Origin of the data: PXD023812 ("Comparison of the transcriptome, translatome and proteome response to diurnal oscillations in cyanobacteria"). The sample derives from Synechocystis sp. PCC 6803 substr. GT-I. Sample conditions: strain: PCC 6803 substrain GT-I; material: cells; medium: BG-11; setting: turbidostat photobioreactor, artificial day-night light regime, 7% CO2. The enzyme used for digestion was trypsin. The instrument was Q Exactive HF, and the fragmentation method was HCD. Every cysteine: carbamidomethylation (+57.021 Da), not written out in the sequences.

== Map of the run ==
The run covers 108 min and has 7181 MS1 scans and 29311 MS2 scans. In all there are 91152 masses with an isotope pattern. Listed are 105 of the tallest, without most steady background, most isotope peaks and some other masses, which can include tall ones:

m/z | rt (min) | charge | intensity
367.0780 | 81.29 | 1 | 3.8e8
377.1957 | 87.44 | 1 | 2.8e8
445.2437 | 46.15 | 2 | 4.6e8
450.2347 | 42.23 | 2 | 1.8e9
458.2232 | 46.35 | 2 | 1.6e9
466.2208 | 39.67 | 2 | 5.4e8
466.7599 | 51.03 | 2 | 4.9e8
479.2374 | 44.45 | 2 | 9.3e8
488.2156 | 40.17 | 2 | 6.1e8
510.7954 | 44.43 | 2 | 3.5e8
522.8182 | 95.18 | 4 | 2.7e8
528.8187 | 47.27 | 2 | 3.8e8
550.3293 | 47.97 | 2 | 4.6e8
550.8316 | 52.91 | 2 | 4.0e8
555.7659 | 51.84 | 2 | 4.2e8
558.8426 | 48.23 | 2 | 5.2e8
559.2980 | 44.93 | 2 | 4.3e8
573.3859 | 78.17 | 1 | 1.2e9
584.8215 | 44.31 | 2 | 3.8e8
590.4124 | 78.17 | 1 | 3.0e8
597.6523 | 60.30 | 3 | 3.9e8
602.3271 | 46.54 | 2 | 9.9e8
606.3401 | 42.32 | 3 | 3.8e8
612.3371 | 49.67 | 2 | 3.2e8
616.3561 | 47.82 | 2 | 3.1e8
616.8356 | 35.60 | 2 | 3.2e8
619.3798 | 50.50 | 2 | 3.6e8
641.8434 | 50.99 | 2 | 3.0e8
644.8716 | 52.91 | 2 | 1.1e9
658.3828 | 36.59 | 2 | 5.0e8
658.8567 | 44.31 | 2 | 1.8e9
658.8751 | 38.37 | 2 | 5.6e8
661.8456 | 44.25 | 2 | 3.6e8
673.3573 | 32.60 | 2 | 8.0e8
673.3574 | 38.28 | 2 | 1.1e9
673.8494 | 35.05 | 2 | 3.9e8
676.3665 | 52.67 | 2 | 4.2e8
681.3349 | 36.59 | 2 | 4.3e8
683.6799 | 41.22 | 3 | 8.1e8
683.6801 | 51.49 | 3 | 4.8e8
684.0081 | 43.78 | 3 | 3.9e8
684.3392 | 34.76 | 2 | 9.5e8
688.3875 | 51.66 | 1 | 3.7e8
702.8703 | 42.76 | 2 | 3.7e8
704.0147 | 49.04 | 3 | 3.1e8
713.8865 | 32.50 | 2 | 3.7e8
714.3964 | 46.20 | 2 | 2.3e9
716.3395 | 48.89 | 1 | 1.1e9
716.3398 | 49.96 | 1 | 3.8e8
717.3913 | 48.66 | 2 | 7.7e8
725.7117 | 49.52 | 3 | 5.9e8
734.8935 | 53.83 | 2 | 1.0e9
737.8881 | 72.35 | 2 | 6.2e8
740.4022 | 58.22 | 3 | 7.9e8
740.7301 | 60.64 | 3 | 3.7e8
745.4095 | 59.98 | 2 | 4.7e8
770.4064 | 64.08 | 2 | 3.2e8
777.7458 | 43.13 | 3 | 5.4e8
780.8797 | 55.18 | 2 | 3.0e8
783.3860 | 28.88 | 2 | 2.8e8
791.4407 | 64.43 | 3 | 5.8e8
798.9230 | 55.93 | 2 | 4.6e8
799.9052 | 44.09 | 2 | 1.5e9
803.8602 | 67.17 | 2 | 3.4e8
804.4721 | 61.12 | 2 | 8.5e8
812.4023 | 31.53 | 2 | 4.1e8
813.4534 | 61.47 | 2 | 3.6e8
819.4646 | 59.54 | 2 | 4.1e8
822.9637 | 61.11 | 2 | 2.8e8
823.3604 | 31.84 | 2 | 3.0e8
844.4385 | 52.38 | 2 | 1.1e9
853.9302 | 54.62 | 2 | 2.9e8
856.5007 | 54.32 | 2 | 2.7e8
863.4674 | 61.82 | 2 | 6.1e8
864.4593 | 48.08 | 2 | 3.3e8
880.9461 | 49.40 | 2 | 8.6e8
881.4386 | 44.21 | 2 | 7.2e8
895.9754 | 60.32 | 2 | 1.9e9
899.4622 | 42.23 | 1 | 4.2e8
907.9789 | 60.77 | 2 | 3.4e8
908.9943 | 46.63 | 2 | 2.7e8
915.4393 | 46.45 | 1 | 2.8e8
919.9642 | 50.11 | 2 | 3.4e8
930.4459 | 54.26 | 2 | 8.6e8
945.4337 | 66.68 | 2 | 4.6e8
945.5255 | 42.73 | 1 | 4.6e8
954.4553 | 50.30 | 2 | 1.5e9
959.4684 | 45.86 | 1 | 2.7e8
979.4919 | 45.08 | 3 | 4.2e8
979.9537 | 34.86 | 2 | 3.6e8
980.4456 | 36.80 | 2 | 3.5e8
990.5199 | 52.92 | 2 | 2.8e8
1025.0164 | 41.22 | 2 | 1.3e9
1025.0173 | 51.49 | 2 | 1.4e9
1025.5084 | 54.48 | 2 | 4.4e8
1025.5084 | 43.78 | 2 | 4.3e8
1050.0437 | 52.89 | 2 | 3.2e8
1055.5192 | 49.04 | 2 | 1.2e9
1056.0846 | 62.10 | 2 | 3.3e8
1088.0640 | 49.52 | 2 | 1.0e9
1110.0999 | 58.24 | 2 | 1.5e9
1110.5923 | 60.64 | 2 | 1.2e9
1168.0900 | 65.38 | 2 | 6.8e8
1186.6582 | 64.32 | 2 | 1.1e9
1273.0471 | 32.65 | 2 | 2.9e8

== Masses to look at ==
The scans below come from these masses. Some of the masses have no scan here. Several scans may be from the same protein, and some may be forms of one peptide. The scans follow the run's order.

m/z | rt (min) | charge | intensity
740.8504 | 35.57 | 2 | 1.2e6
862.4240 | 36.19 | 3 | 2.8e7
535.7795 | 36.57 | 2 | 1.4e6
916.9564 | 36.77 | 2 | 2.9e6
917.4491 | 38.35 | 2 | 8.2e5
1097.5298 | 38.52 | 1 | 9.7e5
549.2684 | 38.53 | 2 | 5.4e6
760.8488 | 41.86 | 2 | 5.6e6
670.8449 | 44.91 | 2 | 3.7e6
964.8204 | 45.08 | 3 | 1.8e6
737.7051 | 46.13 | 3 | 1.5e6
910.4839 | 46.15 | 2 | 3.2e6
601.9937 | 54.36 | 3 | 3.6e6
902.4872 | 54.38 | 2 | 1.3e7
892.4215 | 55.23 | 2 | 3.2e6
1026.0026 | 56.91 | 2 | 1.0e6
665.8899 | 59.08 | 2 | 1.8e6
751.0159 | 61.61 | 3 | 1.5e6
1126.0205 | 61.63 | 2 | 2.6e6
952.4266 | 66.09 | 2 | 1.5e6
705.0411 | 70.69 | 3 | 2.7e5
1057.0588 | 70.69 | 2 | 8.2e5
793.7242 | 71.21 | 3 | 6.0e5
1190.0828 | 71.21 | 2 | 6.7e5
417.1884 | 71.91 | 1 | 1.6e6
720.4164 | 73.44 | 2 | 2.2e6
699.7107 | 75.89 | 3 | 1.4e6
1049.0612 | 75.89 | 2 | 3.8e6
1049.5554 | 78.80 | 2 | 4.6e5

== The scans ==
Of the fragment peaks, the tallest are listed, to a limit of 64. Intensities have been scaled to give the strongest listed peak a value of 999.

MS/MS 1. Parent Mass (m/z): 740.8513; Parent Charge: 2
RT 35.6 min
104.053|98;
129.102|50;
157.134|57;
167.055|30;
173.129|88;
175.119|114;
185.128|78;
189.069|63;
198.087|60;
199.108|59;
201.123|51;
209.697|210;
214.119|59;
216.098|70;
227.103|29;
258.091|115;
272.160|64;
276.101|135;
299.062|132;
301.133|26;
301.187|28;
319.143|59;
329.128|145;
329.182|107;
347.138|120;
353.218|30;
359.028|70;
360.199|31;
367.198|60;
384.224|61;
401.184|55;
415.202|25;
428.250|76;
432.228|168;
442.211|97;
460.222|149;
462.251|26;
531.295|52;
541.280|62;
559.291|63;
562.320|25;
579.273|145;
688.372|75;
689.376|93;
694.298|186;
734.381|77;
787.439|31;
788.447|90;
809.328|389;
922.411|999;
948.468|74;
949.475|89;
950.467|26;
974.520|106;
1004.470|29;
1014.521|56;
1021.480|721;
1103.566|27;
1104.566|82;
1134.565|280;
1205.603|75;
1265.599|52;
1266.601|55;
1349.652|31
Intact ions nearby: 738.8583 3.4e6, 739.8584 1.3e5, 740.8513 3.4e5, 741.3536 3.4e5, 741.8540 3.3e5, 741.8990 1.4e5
Possible peptides:
1. MGSALVIDDSSTER | confident
Protein: CheY subfamily (sll0039, Q55447)
Fragment annotation: 175.119 = y1 | 579.273 = y5 | 694.298 = y6 | 809.328 = y7 | 922.411 = y8 | 1021.480 = y9 | 1134.565 = y10 | 1205.603 = y11 | 1349.652 = y13 | 189.069 = b2 | 276.101 = b3 | 347.138 = b4 | 460.222 = b5 | 559.291 = b6 | 258.091 = b3-H2O | 329.128 = b4-H2O | 442.211 = b5-H2O | 541.280 = b6-H2O | 319.143 = a4 | 432.228 = a5 | 531.295 = a6 | 157.134 = AL-CO internal | 185.128 = AL internal | 198.087 = GSA-H2O internal | 216.098 = GSA internal | 272.160 = SAL internal | 329.182 = GSAL internal | 104.053 = imm M

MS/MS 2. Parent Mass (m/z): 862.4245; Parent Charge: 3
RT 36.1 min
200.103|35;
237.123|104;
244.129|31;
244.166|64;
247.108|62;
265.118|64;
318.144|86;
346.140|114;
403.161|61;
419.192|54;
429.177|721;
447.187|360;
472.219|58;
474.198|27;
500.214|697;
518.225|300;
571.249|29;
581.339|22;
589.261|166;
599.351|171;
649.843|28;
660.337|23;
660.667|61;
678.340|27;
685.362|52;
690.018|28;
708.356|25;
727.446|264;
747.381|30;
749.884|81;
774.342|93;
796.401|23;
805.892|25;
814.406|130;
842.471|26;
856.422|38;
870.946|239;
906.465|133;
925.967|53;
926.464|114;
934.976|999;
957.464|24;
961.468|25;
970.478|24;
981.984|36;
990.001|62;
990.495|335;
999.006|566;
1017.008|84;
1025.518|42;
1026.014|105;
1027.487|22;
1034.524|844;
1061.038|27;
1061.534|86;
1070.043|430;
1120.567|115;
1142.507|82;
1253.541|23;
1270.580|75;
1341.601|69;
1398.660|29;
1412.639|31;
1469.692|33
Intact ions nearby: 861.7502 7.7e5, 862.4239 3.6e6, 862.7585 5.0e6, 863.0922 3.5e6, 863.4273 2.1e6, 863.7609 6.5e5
Possible peptides:
1. (pyro)-QAYTAAQGALEEANRGEDKPNQLK | confident
Protein: ATP synthase epsilon chain (atpC, P26533)
Fragment annotation: 599.351 = y5 | 727.446 = y6 | 842.471 = y7 | 649.843 = y11^2 | 685.362 = y12^2 | 749.884 = y13^2 | 814.406 = y14^2 | 870.946 = y15^2 | 906.465 = y16^2 | 934.976 = y17^2 | 999.006 = y18^2 | 1034.524 = y19^2 | 1070.043 = y20^2 | 1120.567 = y21^2 | 747.381 = y21^3 | 346.140 = b3 | 447.187 = b4 | 518.225 = b5 | 589.261 = b6 | 774.342 = b8 | 805.892 = y14-NH3^2 | 925.967 = y17-H2O^2 | 926.464 = y17-NH3^2 | 990.001 = y18-H2O^2 | 990.495 = y18-NH3^2 | 1025.518 = y19-H2O^2 | 1026.014 = y19-NH3^2 | 1061.038 = y20-H2O^2 | 1061.534 = y20-NH3^2 | 429.177 = b4-H2O | 500.214 = b5-H2O | 571.249 = b6-H2O | 318.144 = a3 | 419.192 = a4 | 856.422 = p-H2O^3 | 200.103 = AQ internal | 237.123 = YT-CO internal | 244.129 = DK internal | 247.108 = YT-H2O internal | 265.118 = YT internal

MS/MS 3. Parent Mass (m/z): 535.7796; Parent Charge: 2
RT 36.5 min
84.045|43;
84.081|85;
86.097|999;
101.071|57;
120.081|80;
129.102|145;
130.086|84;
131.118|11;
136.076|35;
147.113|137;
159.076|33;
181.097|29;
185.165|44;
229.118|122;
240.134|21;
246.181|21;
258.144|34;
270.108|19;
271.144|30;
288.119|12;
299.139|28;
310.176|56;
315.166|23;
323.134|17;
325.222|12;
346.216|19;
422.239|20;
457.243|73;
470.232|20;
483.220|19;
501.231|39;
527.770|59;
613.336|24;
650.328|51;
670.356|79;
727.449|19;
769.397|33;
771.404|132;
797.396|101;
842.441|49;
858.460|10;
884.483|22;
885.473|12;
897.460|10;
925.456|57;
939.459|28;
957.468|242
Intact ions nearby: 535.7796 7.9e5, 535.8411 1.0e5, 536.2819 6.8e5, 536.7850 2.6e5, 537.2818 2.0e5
Possible peptides:
1. IN(deam)ATGGVFYK | confident
Protein: Slr1618 protein (slr1618, P72896)
Fragment annotation: 147.113 = y1 | 310.176 = y2 | 457.243 = y3 | 613.336 = y5 | 670.356 = y6 | 771.404 = y7 | 842.441 = y8 | 957.468 = y9 | 229.118 = b2 | 129.102 = y1-H2O | 130.086 = y1-NH3 | 939.459 = y9-H2O | 470.232 = y9-H2O^2 | 159.076 = TG internal | 270.108 = N(deam)AT-H2O internal | 288.119 = N(deam)AT internal | 315.166 = TGGV internal | 84.081 = imm K-NH3 | 86.097 = imm L/I | 120.081 = imm F | 136.076 = imm Y

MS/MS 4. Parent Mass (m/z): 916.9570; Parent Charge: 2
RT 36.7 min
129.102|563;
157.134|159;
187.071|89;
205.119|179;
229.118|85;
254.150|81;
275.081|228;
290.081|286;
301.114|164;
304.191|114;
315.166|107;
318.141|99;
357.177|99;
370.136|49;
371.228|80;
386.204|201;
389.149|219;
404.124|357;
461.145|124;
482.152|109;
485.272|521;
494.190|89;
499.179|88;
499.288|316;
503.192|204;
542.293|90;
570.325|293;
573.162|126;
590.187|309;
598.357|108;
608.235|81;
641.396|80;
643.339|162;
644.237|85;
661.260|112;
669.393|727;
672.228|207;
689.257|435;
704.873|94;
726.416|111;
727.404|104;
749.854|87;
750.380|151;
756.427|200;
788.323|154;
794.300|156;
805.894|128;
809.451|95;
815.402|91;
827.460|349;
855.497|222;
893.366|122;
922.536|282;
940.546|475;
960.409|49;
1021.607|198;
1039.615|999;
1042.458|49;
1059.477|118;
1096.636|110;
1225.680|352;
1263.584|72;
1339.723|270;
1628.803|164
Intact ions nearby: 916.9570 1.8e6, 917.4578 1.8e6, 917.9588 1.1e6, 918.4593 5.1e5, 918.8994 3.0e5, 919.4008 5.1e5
Possible peptides:
1. AIKGEAVGTLVGENCEVS | confident
Protein: Uridylate kinase (pyrH, P74457)
Fragment annotation: 205.119 = y2 | 494.190 = y4 | 608.235 = y5 | 794.300 = y7 | 893.366 = y8 | 1263.584 = y12 | 499.288 = b5 | 570.325 = b6 | 669.393 = b7 | 726.416 = b8 | 827.460 = b9 | 940.546 = b10 | 1039.615 = b11 | 1096.636 = b12 | 1225.680 = b13 | 1339.723 = b14 | 750.380 = b15^2 | 1628.803 = b16 | 809.451 = b9-H2O | 922.536 = b10-H2O | 1021.607 = b11-H2O | 805.894 = b16-H2O^2 | 157.134 = a2 | 641.396 = a7 | 187.071 = GE internal | 229.118 = EV internal | 275.081 = NC internal | 290.081 = CE internal | 301.114 = GEN internal | 315.166 = KGE internal | 357.177 = GEAV internal | 371.228 = VGTL internal | 386.204 = KGEA internal | 389.149 = CEV internal | 404.124 = ENC internal | 461.145 = GENC internal | 503.192 = NCEV internal

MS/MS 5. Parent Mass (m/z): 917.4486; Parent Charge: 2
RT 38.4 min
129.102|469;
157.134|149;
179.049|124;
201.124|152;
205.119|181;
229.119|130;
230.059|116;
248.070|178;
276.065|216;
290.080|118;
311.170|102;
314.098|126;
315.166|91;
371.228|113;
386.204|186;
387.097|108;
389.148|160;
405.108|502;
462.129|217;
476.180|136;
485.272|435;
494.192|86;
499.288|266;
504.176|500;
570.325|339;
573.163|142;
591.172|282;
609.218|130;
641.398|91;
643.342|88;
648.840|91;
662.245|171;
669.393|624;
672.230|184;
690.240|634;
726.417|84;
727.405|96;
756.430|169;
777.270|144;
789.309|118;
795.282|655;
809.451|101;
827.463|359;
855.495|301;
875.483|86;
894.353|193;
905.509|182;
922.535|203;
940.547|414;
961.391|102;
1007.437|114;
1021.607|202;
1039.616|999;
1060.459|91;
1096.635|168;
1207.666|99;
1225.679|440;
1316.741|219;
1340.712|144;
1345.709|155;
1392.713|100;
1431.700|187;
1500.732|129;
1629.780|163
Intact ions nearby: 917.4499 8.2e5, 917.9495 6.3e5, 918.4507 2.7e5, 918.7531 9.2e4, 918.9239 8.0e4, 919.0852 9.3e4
Compared with scan 4, the neutral mass is about 0.98 Da heavier. The peaks in common include scan 4's b8, b9, b10, b11, b12, b13, y2 and y4. Moved by the same mass: scan 4's b14 to 1340.712, b16 to 1629.780, y5 to 609.218, y7 to 795.282, y8 to 894.353.
Possible peptides:
1. AIKGEAVGTLVGEN(deam)CEVS | confident
Protein: Uridylate kinase (pyrH, P74457)
Fragment annotation: 205.119 = y2 | 494.192 = y4 | 609.218 = y5 | 795.282 = y7 | 894.353 = y8 | 1007.437 = y9 | 499.288 = b5 | 570.325 = b6 | 669.393 = b7 | 726.417 = b8 | 827.463 = b9 | 940.547 = b10 | 1039.616 = b11 | 1096.635 = b12 | 1225.679 = b13 | 1340.712 = b14 | 1500.732 = b15 | 1629.780 = b16 | 476.180 = y4-H2O | 777.270 = y7-H2O | 809.451 = b9-H2O | 922.535 = b10-H2O | 1021.607 = b11-H2O | 1207.666 = b13-H2O | 157.134 = a2 | 641.398 = a7 | 201.124 = EV-CO internal | 229.119 = EV internal | 248.070 = N(deam)C-CO internal | 276.065 = N(deam)C internal | 290.080 = CE internal | 315.166 = KGE internal | 371.228 = VGTL internal | 386.204 = KGEA internal | 387.097 = EN(deam)C-H2O internal | 389.148 = CEV internal | 405.108 = EN(deam)C internal | 462.129 = GEN(deam)C internal | 504.176 = N(deam)CEV internal

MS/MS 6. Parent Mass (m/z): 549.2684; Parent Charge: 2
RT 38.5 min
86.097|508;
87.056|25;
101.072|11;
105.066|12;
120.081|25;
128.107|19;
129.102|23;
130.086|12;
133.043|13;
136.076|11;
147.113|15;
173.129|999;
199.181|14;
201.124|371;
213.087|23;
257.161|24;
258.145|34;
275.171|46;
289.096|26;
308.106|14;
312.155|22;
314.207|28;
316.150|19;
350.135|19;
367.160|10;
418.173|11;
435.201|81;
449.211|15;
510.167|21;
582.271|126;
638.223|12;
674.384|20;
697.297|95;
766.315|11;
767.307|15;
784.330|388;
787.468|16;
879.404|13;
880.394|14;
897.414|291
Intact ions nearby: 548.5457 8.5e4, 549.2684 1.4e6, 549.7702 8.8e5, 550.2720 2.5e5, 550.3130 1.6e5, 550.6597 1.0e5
Possible peptides:
1. SIISDFCQK | confident
Protein: CheY subfamily (sll0039, Q55447)
Fragment annotation: 147.113 = y1 | 275.171 = y2 | 435.201 = y3 | 582.271 = y4 | 697.297 = y5 | 784.330 = y6 | 897.414 = y7 | 449.211 = y7^2 | 201.124 = b2 | 314.207 = b3 | 129.102 = y1-H2O | 130.086 = y1-NH3 | 257.161 = y2-H2O | 258.145 = y2-NH3 | 418.173 = y3-NH3 | 766.315 = y6-H2O | 767.307 = y6-NH3 | 879.404 = y7-H2O | 880.394 = y7-NH3 | 173.129 = a2 | 289.096 = CQ internal | 308.106 = FC internal | 316.150 = ISD internal | 350.135 = SDF internal | 510.167 = SDFC internal | 86.097 = imm L/I | 101.072 = imm Q | 120.081 = imm F | 133.043 = imm C(cam)

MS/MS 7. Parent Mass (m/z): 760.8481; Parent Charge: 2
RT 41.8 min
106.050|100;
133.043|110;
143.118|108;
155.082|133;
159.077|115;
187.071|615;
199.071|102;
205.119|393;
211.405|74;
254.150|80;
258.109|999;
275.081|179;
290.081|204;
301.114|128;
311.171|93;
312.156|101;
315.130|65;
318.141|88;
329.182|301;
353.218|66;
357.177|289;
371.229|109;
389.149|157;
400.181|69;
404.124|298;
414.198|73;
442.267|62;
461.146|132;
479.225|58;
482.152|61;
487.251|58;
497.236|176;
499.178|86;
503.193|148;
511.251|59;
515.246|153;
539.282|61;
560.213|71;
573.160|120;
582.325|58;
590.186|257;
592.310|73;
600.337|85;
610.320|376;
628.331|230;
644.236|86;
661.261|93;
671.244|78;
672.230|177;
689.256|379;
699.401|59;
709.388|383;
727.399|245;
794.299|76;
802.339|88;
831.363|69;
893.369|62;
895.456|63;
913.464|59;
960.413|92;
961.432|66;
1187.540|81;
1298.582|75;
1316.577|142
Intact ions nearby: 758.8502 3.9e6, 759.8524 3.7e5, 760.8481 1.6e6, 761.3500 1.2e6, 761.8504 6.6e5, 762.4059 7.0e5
Against scan 4, this peptide measures about 312.22 Da lighter. Shared peaks include scan 4's y2, y7 and y8. Moved by the same mass: that scan's b5 to 187.071 (b2 here), b6 to 258.109 (b3 here), b7 to 357.177 (b4 here), b8 to 414.198 (b5 here), b9 to 515.246 (b6 here).
Possible peptides:
1. GEAVGTLVGENCEVS | confident
Protein: Uridylate kinase (pyrH, P74457)
Fragment annotation: 106.050 = y1 | 205.119 = y2 | 794.299 = y7 | 893.369 = y8 | 187.071 = b2 | 258.109 = b3 | 357.177 = b4 | 414.198 = b5 | 515.246 = b6 | 628.331 = b7 | 727.399 = b8 | 913.464 = b10 | 1187.540 = b12 | 1316.577 = b13 | 497.236 = b6-H2O | 610.320 = b7-H2O | 709.388 = b8-H2O | 895.456 = b10-H2O | 159.077 = a2 | 329.182 = a4 | 487.251 = a6 | 600.337 = a7 | 699.401 = a8 | 275.081 = NC internal | 290.081 = CE internal | 301.114 = GEN internal | 371.229 = VGTL internal | 389.149 = CEV internal | 400.181 = VGEN internal | 404.124 = ENC internal | 461.146 = GENC internal | 503.193 = NCEV internal | 133.043 = imm C(cam)

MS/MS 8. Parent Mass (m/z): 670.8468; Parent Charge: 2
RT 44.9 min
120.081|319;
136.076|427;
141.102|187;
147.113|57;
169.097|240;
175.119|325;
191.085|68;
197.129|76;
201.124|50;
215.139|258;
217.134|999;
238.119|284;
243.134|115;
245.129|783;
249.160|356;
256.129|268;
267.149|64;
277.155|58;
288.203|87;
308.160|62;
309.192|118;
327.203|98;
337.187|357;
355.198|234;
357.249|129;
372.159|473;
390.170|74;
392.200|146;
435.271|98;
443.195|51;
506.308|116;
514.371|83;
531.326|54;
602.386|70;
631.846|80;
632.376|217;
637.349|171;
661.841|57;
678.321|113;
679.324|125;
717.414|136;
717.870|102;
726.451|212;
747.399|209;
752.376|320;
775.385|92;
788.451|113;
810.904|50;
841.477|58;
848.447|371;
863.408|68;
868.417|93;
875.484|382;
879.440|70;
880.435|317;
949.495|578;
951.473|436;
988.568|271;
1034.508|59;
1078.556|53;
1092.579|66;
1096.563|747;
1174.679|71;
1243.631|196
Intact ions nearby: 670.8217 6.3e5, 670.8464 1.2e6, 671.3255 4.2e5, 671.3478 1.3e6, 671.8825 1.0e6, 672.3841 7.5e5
Possible peptides:
1. PFFTTDTTAALR | confident
Protein: Uridylate kinase (pyrH, P74457)
Fragment annotation: 175.119 = y1 | 288.203 = y2 | 531.326 = y5 | 632.376 = y6 | 747.399 = y7 | 848.447 = y8 | 949.495 = y9 | 1096.563 = y10 | 1243.631 = y11 | 245.129 = b2 | 392.200 = b3 | 1078.556 = y10-H2O | 217.134 = a2 | 661.841 = p-H2O^2 | 120.081 = imm F

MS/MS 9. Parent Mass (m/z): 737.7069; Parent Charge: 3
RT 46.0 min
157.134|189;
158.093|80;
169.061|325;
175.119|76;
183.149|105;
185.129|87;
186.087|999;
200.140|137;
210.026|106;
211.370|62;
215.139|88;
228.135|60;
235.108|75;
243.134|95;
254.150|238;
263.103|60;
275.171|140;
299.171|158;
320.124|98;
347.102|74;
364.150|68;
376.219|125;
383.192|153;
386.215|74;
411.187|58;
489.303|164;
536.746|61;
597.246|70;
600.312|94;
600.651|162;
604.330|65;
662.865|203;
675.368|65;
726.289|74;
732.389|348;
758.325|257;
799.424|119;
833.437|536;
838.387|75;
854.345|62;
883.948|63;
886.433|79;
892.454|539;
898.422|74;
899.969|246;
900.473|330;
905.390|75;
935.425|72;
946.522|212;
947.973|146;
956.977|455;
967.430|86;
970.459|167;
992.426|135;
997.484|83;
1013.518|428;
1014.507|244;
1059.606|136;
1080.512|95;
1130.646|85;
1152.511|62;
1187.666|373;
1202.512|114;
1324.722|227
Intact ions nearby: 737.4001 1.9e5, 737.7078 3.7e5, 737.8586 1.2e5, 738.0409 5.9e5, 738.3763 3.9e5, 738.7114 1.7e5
Possible peptides:
1. ANLEDACLHGALLTGADLTGAK | confident
Protein: Sll0414 protein (sll0414, Q55112)
Fragment annotation: 275.171 = y3 | 376.219 = y4 | 489.303 = y5 | 604.330 = y6 | 675.368 = y7 | 732.389 = y8 | 833.437 = y9 | 946.522 = y10 | 1059.606 = y11 | 1130.646 = y12 | 1187.666 = y13 | 1324.722 = y14 | 662.865 = y14^2 | 799.424 = y16^2 | 892.454 = y18^2 | 956.977 = y19^2 | 1013.518 = y20^2 | 186.087 = b2 | 299.171 = b3 | 1152.511 = b11 | 997.484 = b20^2 | 200.140 = y2-H2O | 883.948 = y18-NH3^2 | 947.973 = y19-H2O^2 | 169.061 = b2-NH3 | 411.187 = b4-NH3 | 597.246 = b6-NH3 | 158.093 = a2 | 157.134 = AL-CO internal | 185.129 = AL internal | 215.139 = LT internal | 228.135 = NL internal | 243.134 = LE internal | 347.102 = DAC internal
Probable co-eluting peptide: DFGYSFPCDGPGR, charge 2, m/z 737.81; its peaks: 175.119 = y1 | 263.103 = b2 | 320.124 = b3 | 386.215 = y4 | 758.325 = y7 | 905.390 = y8 | 992.426 = y9

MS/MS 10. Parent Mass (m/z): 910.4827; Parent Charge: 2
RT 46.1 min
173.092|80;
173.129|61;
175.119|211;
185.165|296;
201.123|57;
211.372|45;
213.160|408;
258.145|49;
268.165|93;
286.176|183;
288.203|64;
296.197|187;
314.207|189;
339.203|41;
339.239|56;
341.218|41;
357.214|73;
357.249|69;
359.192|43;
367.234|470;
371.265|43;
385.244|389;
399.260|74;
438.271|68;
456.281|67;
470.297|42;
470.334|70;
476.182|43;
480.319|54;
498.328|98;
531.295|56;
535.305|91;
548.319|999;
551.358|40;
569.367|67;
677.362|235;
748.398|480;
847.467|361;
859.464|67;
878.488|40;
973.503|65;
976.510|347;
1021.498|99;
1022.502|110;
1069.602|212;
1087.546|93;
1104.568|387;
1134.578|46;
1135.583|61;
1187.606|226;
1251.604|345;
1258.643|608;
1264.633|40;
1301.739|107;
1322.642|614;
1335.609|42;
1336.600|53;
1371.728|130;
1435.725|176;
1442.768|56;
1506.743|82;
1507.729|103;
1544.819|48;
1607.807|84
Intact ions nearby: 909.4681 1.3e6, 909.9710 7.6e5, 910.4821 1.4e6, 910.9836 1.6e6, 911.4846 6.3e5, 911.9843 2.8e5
Possible peptides:
1. VLTAIAM(ox)QEVAEPYIR | confident
Protein: Uridylate kinase (pyrH, P74457)
Fragment annotation: 175.119 = y1 | 288.203 = y2 | 548.319 = y4 | 677.362 = y5 | 748.398 = y6 | 847.467 = y7 | 976.510 = y8 | 1104.568 = y9 | 1251.604 = y10 | 1322.642 = y11 | 1435.725 = y12 | 1607.807 = y14 | 213.160 = b2 | 314.207 = b3 | 385.244 = b4 | 498.328 = b5 | 569.367 = b6 | 973.503 = b9 | 531.295 = y4-NH3 | 1087.546 = y9-NH3 | 1187.606 = y10-CH4SO | 1258.643 = y11-CH4SO | 1371.728 = y12-CH4SO | 1442.768 = y13-CH4SO | 296.197 = b3-H2O | 367.234 = b4-H2O | 480.319 = b5-H2O | 551.358 = b6-H2O | 185.165 = a2 | 357.249 = a4 | 470.334 = a5 | 878.488 = p-CH4SO^2 | 173.092 = TA internal | 268.165 = LTA-H2O internal | 286.176 = LTA internal | 357.214 = TAIA internal | 399.260 = LTAI internal | 476.182 = AM(ox)QE internal

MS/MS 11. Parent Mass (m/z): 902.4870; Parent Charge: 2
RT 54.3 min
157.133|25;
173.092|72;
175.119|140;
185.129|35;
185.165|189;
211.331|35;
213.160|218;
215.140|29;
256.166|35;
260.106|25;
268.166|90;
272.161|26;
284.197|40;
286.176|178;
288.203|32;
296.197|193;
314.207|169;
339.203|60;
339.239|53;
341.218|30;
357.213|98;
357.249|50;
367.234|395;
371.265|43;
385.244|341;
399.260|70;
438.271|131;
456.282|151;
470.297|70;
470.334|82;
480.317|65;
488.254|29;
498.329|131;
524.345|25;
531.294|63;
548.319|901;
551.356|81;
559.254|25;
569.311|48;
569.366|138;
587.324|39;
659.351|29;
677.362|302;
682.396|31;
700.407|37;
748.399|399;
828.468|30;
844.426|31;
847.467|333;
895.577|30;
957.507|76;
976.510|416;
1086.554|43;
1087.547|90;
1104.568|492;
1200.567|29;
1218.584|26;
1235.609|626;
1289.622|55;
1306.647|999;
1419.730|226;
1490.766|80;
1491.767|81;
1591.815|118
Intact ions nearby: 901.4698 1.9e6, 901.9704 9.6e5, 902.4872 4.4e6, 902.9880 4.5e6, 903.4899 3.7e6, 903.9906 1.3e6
Against scan 10, this peptide measures about 15.99 Da lighter. The peaks in common include that scan's y1, y2, y4, y5, y6, y7, y8 and y9. Moved by the same mass: scan 10's b9 to 957.507, y10 to 1235.609, y11 to 1306.647, y12 to 1419.730, y14 to 1591.815.
Possible peptides:
1. VLTAIAMQEVAEPYIR | confident
Protein: Uridylate kinase (pyrH, P74457)
Fragment annotation: 175.119 = y1 | 288.203 = y2 | 548.319 = y4 | 677.362 = y5 | 748.399 = y6 | 847.467 = y7 | 976.510 = y8 | 1104.568 = y9 | 1235.609 = y10 | 1306.647 = y11 | 1419.730 = y12 | 1490.766 = y13 | 1591.815 = y14 | 213.160 = b2 | 314.207 = b3 | 385.244 = b4 | 498.329 = b5 | 569.366 = b6 | 700.407 = b7 | 828.468 = b8 | 957.507 = b9 | 531.294 = y4-NH3 | 659.351 = y5-H2O | 1086.554 = y9-H2O | 1087.547 = y9-NH3 | 1218.584 = y10-NH3 | 1289.622 = y11-NH3 | 296.197 = b3-H2O | 367.234 = b4-H2O | 480.317 = b5-H2O | 551.356 = b6-H2O | 682.396 = b7-H2O | 185.165 = a2 | 357.249 = a4 | 470.334 = a5 | 157.133 = AI-CO internal | 173.092 = TA internal | 185.129 = AI internal | 215.140 = LT internal | 256.166 = AIA internal | 260.106 = MQ internal | 268.166 = LTA-H2O internal | 286.176 = LTA internal | 357.213 = TAIA internal | 399.260 = LTAI internal | 1491.767 = y13+i

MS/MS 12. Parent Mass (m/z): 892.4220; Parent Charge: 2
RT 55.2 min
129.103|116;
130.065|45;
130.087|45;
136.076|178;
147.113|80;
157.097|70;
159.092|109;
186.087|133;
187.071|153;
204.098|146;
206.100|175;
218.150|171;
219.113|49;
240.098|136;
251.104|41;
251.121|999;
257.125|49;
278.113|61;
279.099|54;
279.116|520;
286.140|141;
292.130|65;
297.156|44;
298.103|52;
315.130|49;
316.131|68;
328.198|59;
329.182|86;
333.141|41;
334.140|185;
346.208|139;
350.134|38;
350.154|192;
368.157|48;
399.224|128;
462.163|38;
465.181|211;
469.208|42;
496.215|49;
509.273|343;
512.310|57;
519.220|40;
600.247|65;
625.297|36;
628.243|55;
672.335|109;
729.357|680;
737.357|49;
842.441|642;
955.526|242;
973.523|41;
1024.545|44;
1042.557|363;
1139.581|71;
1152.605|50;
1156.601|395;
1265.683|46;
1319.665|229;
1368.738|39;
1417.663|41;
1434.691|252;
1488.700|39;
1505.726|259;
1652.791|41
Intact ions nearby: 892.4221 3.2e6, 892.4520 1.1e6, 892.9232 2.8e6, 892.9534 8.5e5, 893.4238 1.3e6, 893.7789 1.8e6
Possible peptides:
1. MFADYNSILGYYQAK | confident
Protein: Slr1618 protein (slr1618, P72896)
Fragment annotation: 147.113 = y1 | 218.150 = y2 | 346.208 = y3 | 509.273 = y4 | 672.335 = y5 | 729.357 = y6 | 842.441 = y7 | 955.526 = y8 | 1042.557 = y9 | 1156.601 = y10 | 1319.665 = y11 | 1434.691 = y12 | 1505.726 = y13 | 1652.791 = y14 | 279.116 = b2 | 350.154 = b3 | 465.181 = b4 | 628.243 = b5 | 129.103 = y1-H2O | 130.087 = y1-NH3 | 328.198 = y3-H2O | 329.182 = y3-NH3 | 1024.545 = y9-H2O | 1139.581 = y10-NH3 | 1417.663 = y12-NH3 | 1488.700 = y13-NH3 | 251.121 = a2 | 600.247 = a5 | 187.071 = AD internal | 219.113 = FA internal | 251.104 = DY-CO internal | 278.113 = YN internal | 279.099 = DY internal | 292.130 = YQ internal | 334.140 = FAD internal | 350.134 = ADY internal | 136.076 = imm Y

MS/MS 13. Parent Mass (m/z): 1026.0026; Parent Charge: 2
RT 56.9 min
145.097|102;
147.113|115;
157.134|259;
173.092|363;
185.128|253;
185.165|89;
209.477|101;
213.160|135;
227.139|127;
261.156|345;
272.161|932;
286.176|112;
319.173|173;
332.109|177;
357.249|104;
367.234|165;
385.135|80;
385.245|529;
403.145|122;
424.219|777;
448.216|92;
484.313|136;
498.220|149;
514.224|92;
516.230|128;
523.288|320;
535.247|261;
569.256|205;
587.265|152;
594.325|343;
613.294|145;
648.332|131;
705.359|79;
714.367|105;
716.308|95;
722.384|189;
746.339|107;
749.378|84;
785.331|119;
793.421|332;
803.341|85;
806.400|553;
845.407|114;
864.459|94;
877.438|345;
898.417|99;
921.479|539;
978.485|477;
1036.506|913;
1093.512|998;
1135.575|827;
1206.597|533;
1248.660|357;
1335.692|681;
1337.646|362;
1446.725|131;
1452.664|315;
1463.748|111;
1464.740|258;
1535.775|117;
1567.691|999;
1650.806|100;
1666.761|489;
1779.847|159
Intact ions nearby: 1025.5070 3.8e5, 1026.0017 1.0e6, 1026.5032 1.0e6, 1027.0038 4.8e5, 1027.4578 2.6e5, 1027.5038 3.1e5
Possible peptides:
1. TAVLVDDMIDTAGTLSEGSR | confident
Protein: Ribose-phosphate pyrophosphokinase (prs, Q55848)
Fragment annotation: 319.173 = y3 | 448.216 = y4 | 535.247 = y5 | 648.332 = y6 | 749.378 = y7 | 806.400 = y8 | 877.438 = y9 | 978.485 = y10 | 1093.512 = y11 | 1206.597 = y12 | 1337.646 = y13 | 1452.664 = y14 | 1567.691 = y15 | 1666.761 = y16 | 1779.847 = y17 | 173.092 = b2 | 272.161 = b3 | 385.245 = b4 | 484.313 = b5 | 714.367 = b7 | 845.407 = b8 | 367.234 = b4-H2O | 145.097 = a2 | 357.249 = a4 | 185.165 = VL-CO internal | 213.160 = VL internal

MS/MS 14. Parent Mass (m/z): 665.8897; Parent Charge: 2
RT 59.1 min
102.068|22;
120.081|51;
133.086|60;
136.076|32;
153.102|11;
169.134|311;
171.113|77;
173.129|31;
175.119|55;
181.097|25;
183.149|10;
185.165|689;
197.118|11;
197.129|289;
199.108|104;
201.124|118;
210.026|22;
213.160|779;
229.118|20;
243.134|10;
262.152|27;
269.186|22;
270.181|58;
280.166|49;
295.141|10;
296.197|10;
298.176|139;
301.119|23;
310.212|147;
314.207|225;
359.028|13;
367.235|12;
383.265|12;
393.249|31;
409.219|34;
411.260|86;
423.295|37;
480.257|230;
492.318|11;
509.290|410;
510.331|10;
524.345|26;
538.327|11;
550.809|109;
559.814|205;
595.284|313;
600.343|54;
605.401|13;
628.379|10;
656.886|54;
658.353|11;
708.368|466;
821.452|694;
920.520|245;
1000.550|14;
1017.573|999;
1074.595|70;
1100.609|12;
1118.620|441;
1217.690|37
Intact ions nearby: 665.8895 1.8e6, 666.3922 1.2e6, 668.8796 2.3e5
Possible peptides:
1. IVTPVLLDAFSR | confident
Protein: Phosphoribosylglycinamide formyltransferase (purN, Q55172)
Fragment annotation: 175.119 = y1 | 262.152 = y2 | 409.219 = y3 | 480.257 = y4 | 595.284 = y5 | 708.368 = y6 | 821.452 = y7 | 920.520 = y8 | 1017.573 = y9 | 509.290 = y9^2 | 1118.620 = y10 | 559.814 = y10^2 | 1217.690 = y11 | 213.160 = b2 | 314.207 = b3 | 411.260 = b4 | 510.331 = b5 | 1000.550 = y9-NH3 | 1100.609 = y10-H2O | 550.809 = y10-H2O^2 | 600.343 = y11-H2O^2 | 296.197 = b3-H2O | 393.249 = b4-H2O | 492.318 = b5-H2O | 605.401 = b6-H2O | 185.165 = a2 | 383.265 = a4 | 656.886 = p-H2O^2 | 169.134 = PV-CO internal | 171.113 = TP-CO internal | 173.129 = VT-CO internal | 181.097 = TP-H2O internal | 197.129 = PV internal | 199.108 = TP internal | 201.124 = VT internal | 229.118 = LD internal | 280.166 = VTP-H2O internal | 298.176 = VTP internal | 310.212 = PVL internal | 423.295 = PVLL internal | 538.327 = PVLLD internal | 120.081 = imm F

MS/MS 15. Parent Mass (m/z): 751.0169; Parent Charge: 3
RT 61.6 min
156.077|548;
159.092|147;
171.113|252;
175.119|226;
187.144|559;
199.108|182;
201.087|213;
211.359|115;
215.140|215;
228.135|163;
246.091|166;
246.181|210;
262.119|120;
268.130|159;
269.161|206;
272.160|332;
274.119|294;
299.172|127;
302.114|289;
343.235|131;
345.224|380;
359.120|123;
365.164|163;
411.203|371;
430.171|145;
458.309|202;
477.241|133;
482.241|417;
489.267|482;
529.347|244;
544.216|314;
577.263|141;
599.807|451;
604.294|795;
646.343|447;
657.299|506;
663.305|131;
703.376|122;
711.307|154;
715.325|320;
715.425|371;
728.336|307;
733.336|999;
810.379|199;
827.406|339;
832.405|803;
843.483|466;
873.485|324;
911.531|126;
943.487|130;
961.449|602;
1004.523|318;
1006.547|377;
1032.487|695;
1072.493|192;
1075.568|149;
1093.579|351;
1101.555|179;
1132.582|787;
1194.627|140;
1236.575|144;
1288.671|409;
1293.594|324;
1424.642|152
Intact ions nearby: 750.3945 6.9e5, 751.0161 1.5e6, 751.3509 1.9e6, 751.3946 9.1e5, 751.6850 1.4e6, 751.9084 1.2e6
Possible peptides:
1. DWQNIAVMGGFAEVEN(deam)NEVK | probable
Protein: ATP synthase epsilon chain (atpC, P26533)
Fragment annotation: 246.181 = y2 | 489.267 = y4 | 604.294 = y5 | 733.336 = y6 | 832.405 = y7 | 961.449 = y8 | 1032.487 = y9 | 1236.575 = y11 | 1293.594 = y12 | 1424.642 = y13 | 302.114 = b2 | 430.171 = b3 | 544.216 = b4 | 657.299 = b5 | 728.336 = b6 | 827.406 = b7 | 1072.493 = b10 | 715.325 = y6-H2O | 711.307 = b6-NH3 | 810.379 = b7-NH3 | 274.119 = a2 | 171.113 = AV internal | 201.087 = AE internal | 228.135 = NI internal | 246.091 = MGG internal | 262.119 = GGF internal | 299.172 = NIA internal | 359.120 = EN(deam)N internal | 159.092 = imm W

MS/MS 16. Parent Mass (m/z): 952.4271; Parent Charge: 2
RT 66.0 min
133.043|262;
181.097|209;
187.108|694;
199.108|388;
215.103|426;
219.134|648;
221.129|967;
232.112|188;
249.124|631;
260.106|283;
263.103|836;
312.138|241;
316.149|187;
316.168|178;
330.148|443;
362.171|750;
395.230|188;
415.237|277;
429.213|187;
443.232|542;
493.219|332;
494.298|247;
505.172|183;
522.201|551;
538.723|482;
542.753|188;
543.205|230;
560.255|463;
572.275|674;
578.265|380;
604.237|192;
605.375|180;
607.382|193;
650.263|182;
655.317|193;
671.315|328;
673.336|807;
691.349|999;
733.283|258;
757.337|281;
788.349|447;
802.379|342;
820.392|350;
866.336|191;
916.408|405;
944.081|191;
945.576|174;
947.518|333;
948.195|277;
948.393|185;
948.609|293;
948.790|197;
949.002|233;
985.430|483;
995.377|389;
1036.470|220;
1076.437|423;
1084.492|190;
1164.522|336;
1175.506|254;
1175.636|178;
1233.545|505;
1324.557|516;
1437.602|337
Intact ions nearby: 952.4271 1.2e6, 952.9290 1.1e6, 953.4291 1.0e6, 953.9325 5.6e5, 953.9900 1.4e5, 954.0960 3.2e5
Possible peptides:
1. TFPTMIETDQCVFDVT | confident
Protein: Sll0414 protein (sll0414, Q55112)
Fragment annotation: 219.134 = y2 | 249.124 = b2 | 578.265 = b5 | 691.349 = b6 | 820.392 = b7 | 1036.470 = b9 | 1164.522 = b10 | 1324.557 = b11 | 316.149 = y3-H2O | 429.213 = b4-H2O | 560.255 = b5-H2O | 673.336 = b6-H2O | 802.379 = b7-H2O | 221.129 = a2 | 312.138 = PTM-H2O internal | 330.148 = PTM internal | 362.171 = VFD internal | 443.232 = PTMI internal | 505.172 = TDQC internal | 522.201 = CVFD internal | 572.275 = PTMIE internal | 133.043 = imm C(cam)

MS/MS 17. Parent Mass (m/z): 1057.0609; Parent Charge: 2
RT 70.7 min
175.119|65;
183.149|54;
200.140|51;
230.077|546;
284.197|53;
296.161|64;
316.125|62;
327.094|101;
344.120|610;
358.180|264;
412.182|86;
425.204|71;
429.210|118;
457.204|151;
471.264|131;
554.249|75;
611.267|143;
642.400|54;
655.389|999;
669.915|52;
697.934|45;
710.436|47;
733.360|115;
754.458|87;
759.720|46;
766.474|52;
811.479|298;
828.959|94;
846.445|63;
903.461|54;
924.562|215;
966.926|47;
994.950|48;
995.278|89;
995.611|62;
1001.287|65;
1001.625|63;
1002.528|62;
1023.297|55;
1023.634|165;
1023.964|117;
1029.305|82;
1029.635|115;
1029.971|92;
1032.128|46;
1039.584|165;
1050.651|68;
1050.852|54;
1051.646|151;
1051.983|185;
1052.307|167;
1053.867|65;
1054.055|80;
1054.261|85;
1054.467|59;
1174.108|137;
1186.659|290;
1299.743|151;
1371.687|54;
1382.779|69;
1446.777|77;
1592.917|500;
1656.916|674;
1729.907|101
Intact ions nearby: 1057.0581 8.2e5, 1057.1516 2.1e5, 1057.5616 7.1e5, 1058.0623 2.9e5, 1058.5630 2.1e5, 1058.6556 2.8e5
Possible peptides:
1. DNNIPIM(ox)IFDLGVPGNIVR | confident
Protein: Uridylate kinase (pyrH, P74457)
Fragment annotation: 175.119 = y1 | 655.389 = y6 | 754.458 = y7 | 811.479 = y8 | 924.562 = y9 | 1039.584 = y10 | 1186.659 = y11 | 1299.743 = y12 | 1446.777 = y13 | 1656.916 = y15 | 828.959 = y15^2 | 230.077 = b2 | 344.120 = b3 | 457.204 = b4 | 1382.779 = y13-CH4SO | 1592.917 = y15-CH4SO | 327.094 = b3-NH3 | 316.125 = a3 | 429.210 = a4 | 358.180 = PIM(ox) internal | 471.264 = IPIM(ox) internal | 733.360 = PIM(ox)IFD internal

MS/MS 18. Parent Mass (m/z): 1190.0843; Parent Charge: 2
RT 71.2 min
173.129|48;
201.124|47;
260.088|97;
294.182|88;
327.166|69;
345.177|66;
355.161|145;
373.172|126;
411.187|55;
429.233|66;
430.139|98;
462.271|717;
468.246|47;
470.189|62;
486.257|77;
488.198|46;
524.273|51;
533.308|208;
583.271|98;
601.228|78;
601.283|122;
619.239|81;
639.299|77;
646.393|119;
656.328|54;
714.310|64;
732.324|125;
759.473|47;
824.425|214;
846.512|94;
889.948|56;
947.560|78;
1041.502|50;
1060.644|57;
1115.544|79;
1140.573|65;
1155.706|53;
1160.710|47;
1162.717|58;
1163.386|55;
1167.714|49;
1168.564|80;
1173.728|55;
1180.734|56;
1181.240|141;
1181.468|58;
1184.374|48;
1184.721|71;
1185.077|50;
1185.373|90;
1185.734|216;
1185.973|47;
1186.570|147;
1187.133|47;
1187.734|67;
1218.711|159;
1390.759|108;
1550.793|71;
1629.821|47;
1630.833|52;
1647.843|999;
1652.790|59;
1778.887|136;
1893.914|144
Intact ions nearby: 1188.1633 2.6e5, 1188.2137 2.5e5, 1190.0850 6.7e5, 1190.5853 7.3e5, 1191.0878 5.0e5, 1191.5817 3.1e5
Possible peptides:
1. GDSLLDMPCGDGTLTSLLAPAFK | confident
Protein: Slr1618 protein (slr1618, P72896)
Fragment annotation: 294.182 = y2 | 462.271 = y4 | 533.308 = y5 | 646.393 = y6 | 759.473 = y7 | 846.512 = y8 | 947.560 = y9 | 1060.644 = y10 | 1218.711 = y12 | 1390.759 = y14 | 1550.793 = y15 | 1647.843 = y16 | 824.425 = y16^2 | 1778.887 = y17 | 889.948 = y17^2 | 1893.914 = y18 | 260.088 = b3 | 373.172 = b4 | 486.257 = b5 | 601.283 = b6 | 732.324 = b7 | 1629.821 = y16-H2O | 355.161 = b4-H2O | 468.246 = b5-H2O | 583.271 = b6-H2O | 714.310 = b7-H2O | 345.177 = a4 | 173.129 = SL-CO internal | 201.124 = SL internal | 429.233 = DSLL internal | 430.139 = PCGD internal | 1630.833 = y16-H2O+i

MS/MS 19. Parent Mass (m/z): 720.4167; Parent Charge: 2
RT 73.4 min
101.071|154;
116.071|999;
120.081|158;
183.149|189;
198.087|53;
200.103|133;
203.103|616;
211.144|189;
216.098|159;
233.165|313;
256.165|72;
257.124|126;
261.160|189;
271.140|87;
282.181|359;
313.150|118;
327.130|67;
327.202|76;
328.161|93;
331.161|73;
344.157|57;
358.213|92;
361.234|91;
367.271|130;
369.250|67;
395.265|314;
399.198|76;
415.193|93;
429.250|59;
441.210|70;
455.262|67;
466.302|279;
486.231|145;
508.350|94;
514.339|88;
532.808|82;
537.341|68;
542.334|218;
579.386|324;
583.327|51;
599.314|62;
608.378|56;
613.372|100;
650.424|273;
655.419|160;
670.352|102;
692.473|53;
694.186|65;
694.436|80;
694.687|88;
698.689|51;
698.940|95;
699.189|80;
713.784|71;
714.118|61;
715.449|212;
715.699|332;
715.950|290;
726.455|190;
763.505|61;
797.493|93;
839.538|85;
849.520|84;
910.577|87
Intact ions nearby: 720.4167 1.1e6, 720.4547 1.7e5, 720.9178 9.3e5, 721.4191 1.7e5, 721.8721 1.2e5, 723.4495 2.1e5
Possible peptides:
1. LFPLAIALAAQQSP | confident
Protein: Phosphoribosylglycinamide formyltransferase (purN, Q55172)
Fragment annotation: 116.071 = y1 | 203.103 = y2 | 331.161 = y3 | 261.160 = b2 | 358.213 = b3 | 542.334 = b5 | 655.419 = b6 | 726.455 = b7 | 839.538 = b8 | 910.577 = b9 | 313.150 = y3-H2O | 441.210 = y4-H2O | 233.165 = a2 | 514.339 = a5 | 256.165 = AIA internal | 271.140 = AAQ internal | 282.181 = PLA internal | 327.202 = ALAA internal | 328.161 = AQQ internal | 344.157 = QQS internal | 369.250 = LAIA internal | 395.265 = PLAI internal | 399.198 = AAQQ internal | 415.193 = AQQS internal | 429.250 = FPLA internal | 466.302 = PLAIA internal | 579.386 = PLAIAL internal | 101.071 = imm Q | 120.081 = imm F

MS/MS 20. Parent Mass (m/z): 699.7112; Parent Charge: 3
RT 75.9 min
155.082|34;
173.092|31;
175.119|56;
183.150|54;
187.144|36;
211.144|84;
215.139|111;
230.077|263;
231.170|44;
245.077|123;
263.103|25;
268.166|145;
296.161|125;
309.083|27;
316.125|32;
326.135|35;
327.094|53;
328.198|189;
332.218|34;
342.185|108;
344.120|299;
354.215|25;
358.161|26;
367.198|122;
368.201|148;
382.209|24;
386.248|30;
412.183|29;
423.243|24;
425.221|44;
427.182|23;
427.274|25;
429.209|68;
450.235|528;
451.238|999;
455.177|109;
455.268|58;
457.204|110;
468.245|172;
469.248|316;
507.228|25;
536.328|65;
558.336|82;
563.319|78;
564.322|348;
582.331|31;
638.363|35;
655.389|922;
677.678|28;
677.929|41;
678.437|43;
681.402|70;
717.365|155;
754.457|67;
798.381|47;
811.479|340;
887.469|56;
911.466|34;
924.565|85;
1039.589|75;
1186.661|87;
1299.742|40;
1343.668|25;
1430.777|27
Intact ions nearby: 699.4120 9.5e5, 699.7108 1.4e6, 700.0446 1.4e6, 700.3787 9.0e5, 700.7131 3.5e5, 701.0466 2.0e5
Against scan 17, this peptide measures about 16.00 Da lighter. The peaks in common include scan 17's y1, y6, y7, y8, y9, y10, y11 and y12. Shifted by that mass: scan 17's y13 to 1430.777.
Possible peptides:
1. DNNIPIMIFDLGVPGNIVR | confident
Protein: Uridylate kinase (pyrH, P74457)
Fragment annotation: 175.119 = y1 | 558.336 = y5 | 655.389 = y6 | 328.198 = y6^2 | 754.457 = y7 | 811.479 = y8 | 924.565 = y9 | 1039.589 = y10 | 1186.661 = y11 | 1299.742 = y12 | 1430.777 = y13 | 230.077 = b2 | 344.120 = b3 | 457.204 = b4 | 798.381 = b7 | 911.466 = b8 | 1343.668 = b12 | 638.363 = y6-NH3 | 327.094 = b3-NH3 | 316.125 = a3 | 429.209 = a4 | 342.185 = PIM internal | 382.209 = PGNI internal | 455.268 = IPIM internal | 507.228 = MIFD internal | 717.365 = PIMIFD internal

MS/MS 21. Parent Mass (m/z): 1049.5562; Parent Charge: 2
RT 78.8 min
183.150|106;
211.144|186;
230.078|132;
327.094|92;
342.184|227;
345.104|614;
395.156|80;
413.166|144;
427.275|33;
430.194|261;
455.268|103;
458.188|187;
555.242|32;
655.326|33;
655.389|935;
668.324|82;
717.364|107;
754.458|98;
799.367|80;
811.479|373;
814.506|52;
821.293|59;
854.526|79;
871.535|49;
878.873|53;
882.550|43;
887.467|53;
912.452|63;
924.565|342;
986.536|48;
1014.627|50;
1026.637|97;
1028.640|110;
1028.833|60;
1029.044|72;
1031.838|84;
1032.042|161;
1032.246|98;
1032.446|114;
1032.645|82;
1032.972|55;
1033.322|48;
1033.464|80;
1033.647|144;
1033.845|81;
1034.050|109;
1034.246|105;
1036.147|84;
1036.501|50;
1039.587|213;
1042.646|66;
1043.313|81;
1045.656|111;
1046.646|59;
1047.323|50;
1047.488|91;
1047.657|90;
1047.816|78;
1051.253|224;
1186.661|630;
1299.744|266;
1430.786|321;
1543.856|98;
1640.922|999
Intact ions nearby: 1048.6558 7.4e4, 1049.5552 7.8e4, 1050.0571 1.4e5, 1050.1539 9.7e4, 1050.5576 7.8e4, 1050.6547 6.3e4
Relative to scan 20, this peptide measures about 0.99 Da heavier. Recurring here: that scan's y6, y7, y8, y9, y10, y11, y12 and y13. Shifted by that mass: scan 20's b3 to 345.104, b4 to 458.188, b7 to 799.367, b8 to 912.452.
Possible peptides:
1. DNN(deam)IPIMIFDLGVPGNIVR | probable
Protein: Uridylate kinase (pyrH, P74457)
Fragment annotation: 655.389 = y6 | 754.458 = y7 | 811.479 = y8 | 924.565 = y9 | 1039.587 = y10 | 1186.661 = y11 | 1299.744 = y12 | 1430.786 = y13 | 1543.856 = y14 | 1640.922 = y15 | 230.078 = b2 | 345.104 = b3 | 458.188 = b4 | 555.242 = b5 | 668.324 = b6 | 799.367 = b7 | 912.452 = b8 | 327.094 = b3-H2O | 430.194 = a4 | 183.150 = IP-CO internal | 211.144 = IP internal | 342.184 = PIM internal | 455.268 = IPIM internal | 717.364 = PIMIFD internal

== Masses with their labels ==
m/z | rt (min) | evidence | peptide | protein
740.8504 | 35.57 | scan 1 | MGSALVIDDSSTER | CheY subfamily (Q55447)
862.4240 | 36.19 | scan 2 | (pyro)-QAYTAAQGALEEANRGEDKPNQLK | atpC
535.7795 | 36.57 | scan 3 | IN(deam)ATGGVFYK | Slr1618 protein (P72896)
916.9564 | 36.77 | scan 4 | AIKGEAVGTLVGENCEVS | pyrH
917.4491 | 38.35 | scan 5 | AIKGEAVGTLVGEN(deam)CEVS | pyrH
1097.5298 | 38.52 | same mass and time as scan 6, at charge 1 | SIISDFCQK | CheY subfamily (Q55447)
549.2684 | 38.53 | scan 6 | SIISDFCQK | CheY subfamily (Q55447)
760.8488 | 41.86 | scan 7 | GEAVGTLVGENCEVS | pyrH
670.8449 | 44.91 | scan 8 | PFFTTDTTAALR | pyrH
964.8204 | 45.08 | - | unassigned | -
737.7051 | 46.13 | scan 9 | ANLEDACLHGALLTGADLTGAK | Sll0414 protein (Q55112)
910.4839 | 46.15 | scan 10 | VLTAIAM(ox)QEVAEPYIR | pyrH
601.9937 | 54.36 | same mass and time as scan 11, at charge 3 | VLTAIAMQEVAEPYIR | pyrH
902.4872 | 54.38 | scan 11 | VLTAIAMQEVAEPYIR | pyrH
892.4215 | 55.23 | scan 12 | MFADYNSILGYYQAK | Slr1618 protein (P72896)
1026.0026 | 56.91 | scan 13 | TAVLVDDMIDTAGTLSEGSR | prs
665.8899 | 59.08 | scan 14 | IVTPVLLDAFSR | purN
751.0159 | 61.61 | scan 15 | DWQNIAVMGGFAEVEN(deam)NEVK | atpC
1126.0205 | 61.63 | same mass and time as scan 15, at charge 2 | DWQNIAVMGGFAEVEN(deam)NEVK | atpC
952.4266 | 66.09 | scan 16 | TFPTMIETDQCVFDVT | Sll0414 protein (Q55112)
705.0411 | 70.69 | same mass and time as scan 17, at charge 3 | DNNIPIM(ox)IFDLGVPGNIVR | pyrH
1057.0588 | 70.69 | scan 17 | DNNIPIM(ox)IFDLGVPGNIVR | pyrH
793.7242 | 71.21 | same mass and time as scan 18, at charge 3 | GDSLLDMPCGDGTLTSLLAPAFK | Slr1618 protein (P72896)
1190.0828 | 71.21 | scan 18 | GDSLLDMPCGDGTLTSLLAPAFK | Slr1618 protein (P72896)
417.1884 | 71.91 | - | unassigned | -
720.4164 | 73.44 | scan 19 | LFPLAIALAAQQSP | purN
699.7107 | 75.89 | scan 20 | DNNIPIMIFDLGVPGNIVR | pyrH
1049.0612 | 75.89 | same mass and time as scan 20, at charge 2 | DNNIPIMIFDLGVPGNIVR | pyrH
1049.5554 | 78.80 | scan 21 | DNN(deam)IPIMIFDLGVPGNIVR | pyrH

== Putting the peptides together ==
- Scans 1 and 6: 2 peptides of CheY subfamily (sll0039, Q55447). These scans cover residues 1-23 of its 119 residues.
- Scans 2 and 15: 2 peptides of ATP synthase epsilon chain (atpC, P26533). These scans cover residues 56-75 and 94-117 of its 136 residues.
- Scans 3, 12 and 18: 3 peptides of Slr1618 protein (slr1618, P72896). These scans cover residues 20-34, 42-64 and 191-200 of its 261 residues.
- Scans 4, 5, 7, 8, 10, 11, 17, 20 and 21: 5 peptides of Uridylate kinase (pyrH, P74457). These scans cover residues 118-133, 155-166 and 224-260 of its 260 residues.
- Scans 9 and 16: 2 peptides of Sll0414 protein (sll0414, Q55112). These scans cover residues 114-135 and 271-286 of its 286 residues.
- Scans 14 and 19: 2 peptides of Phosphoribosylglycinamide formyltransferase (purN, Q55172). These scans cover residues 119-130 and 204-217 of its 217 residues.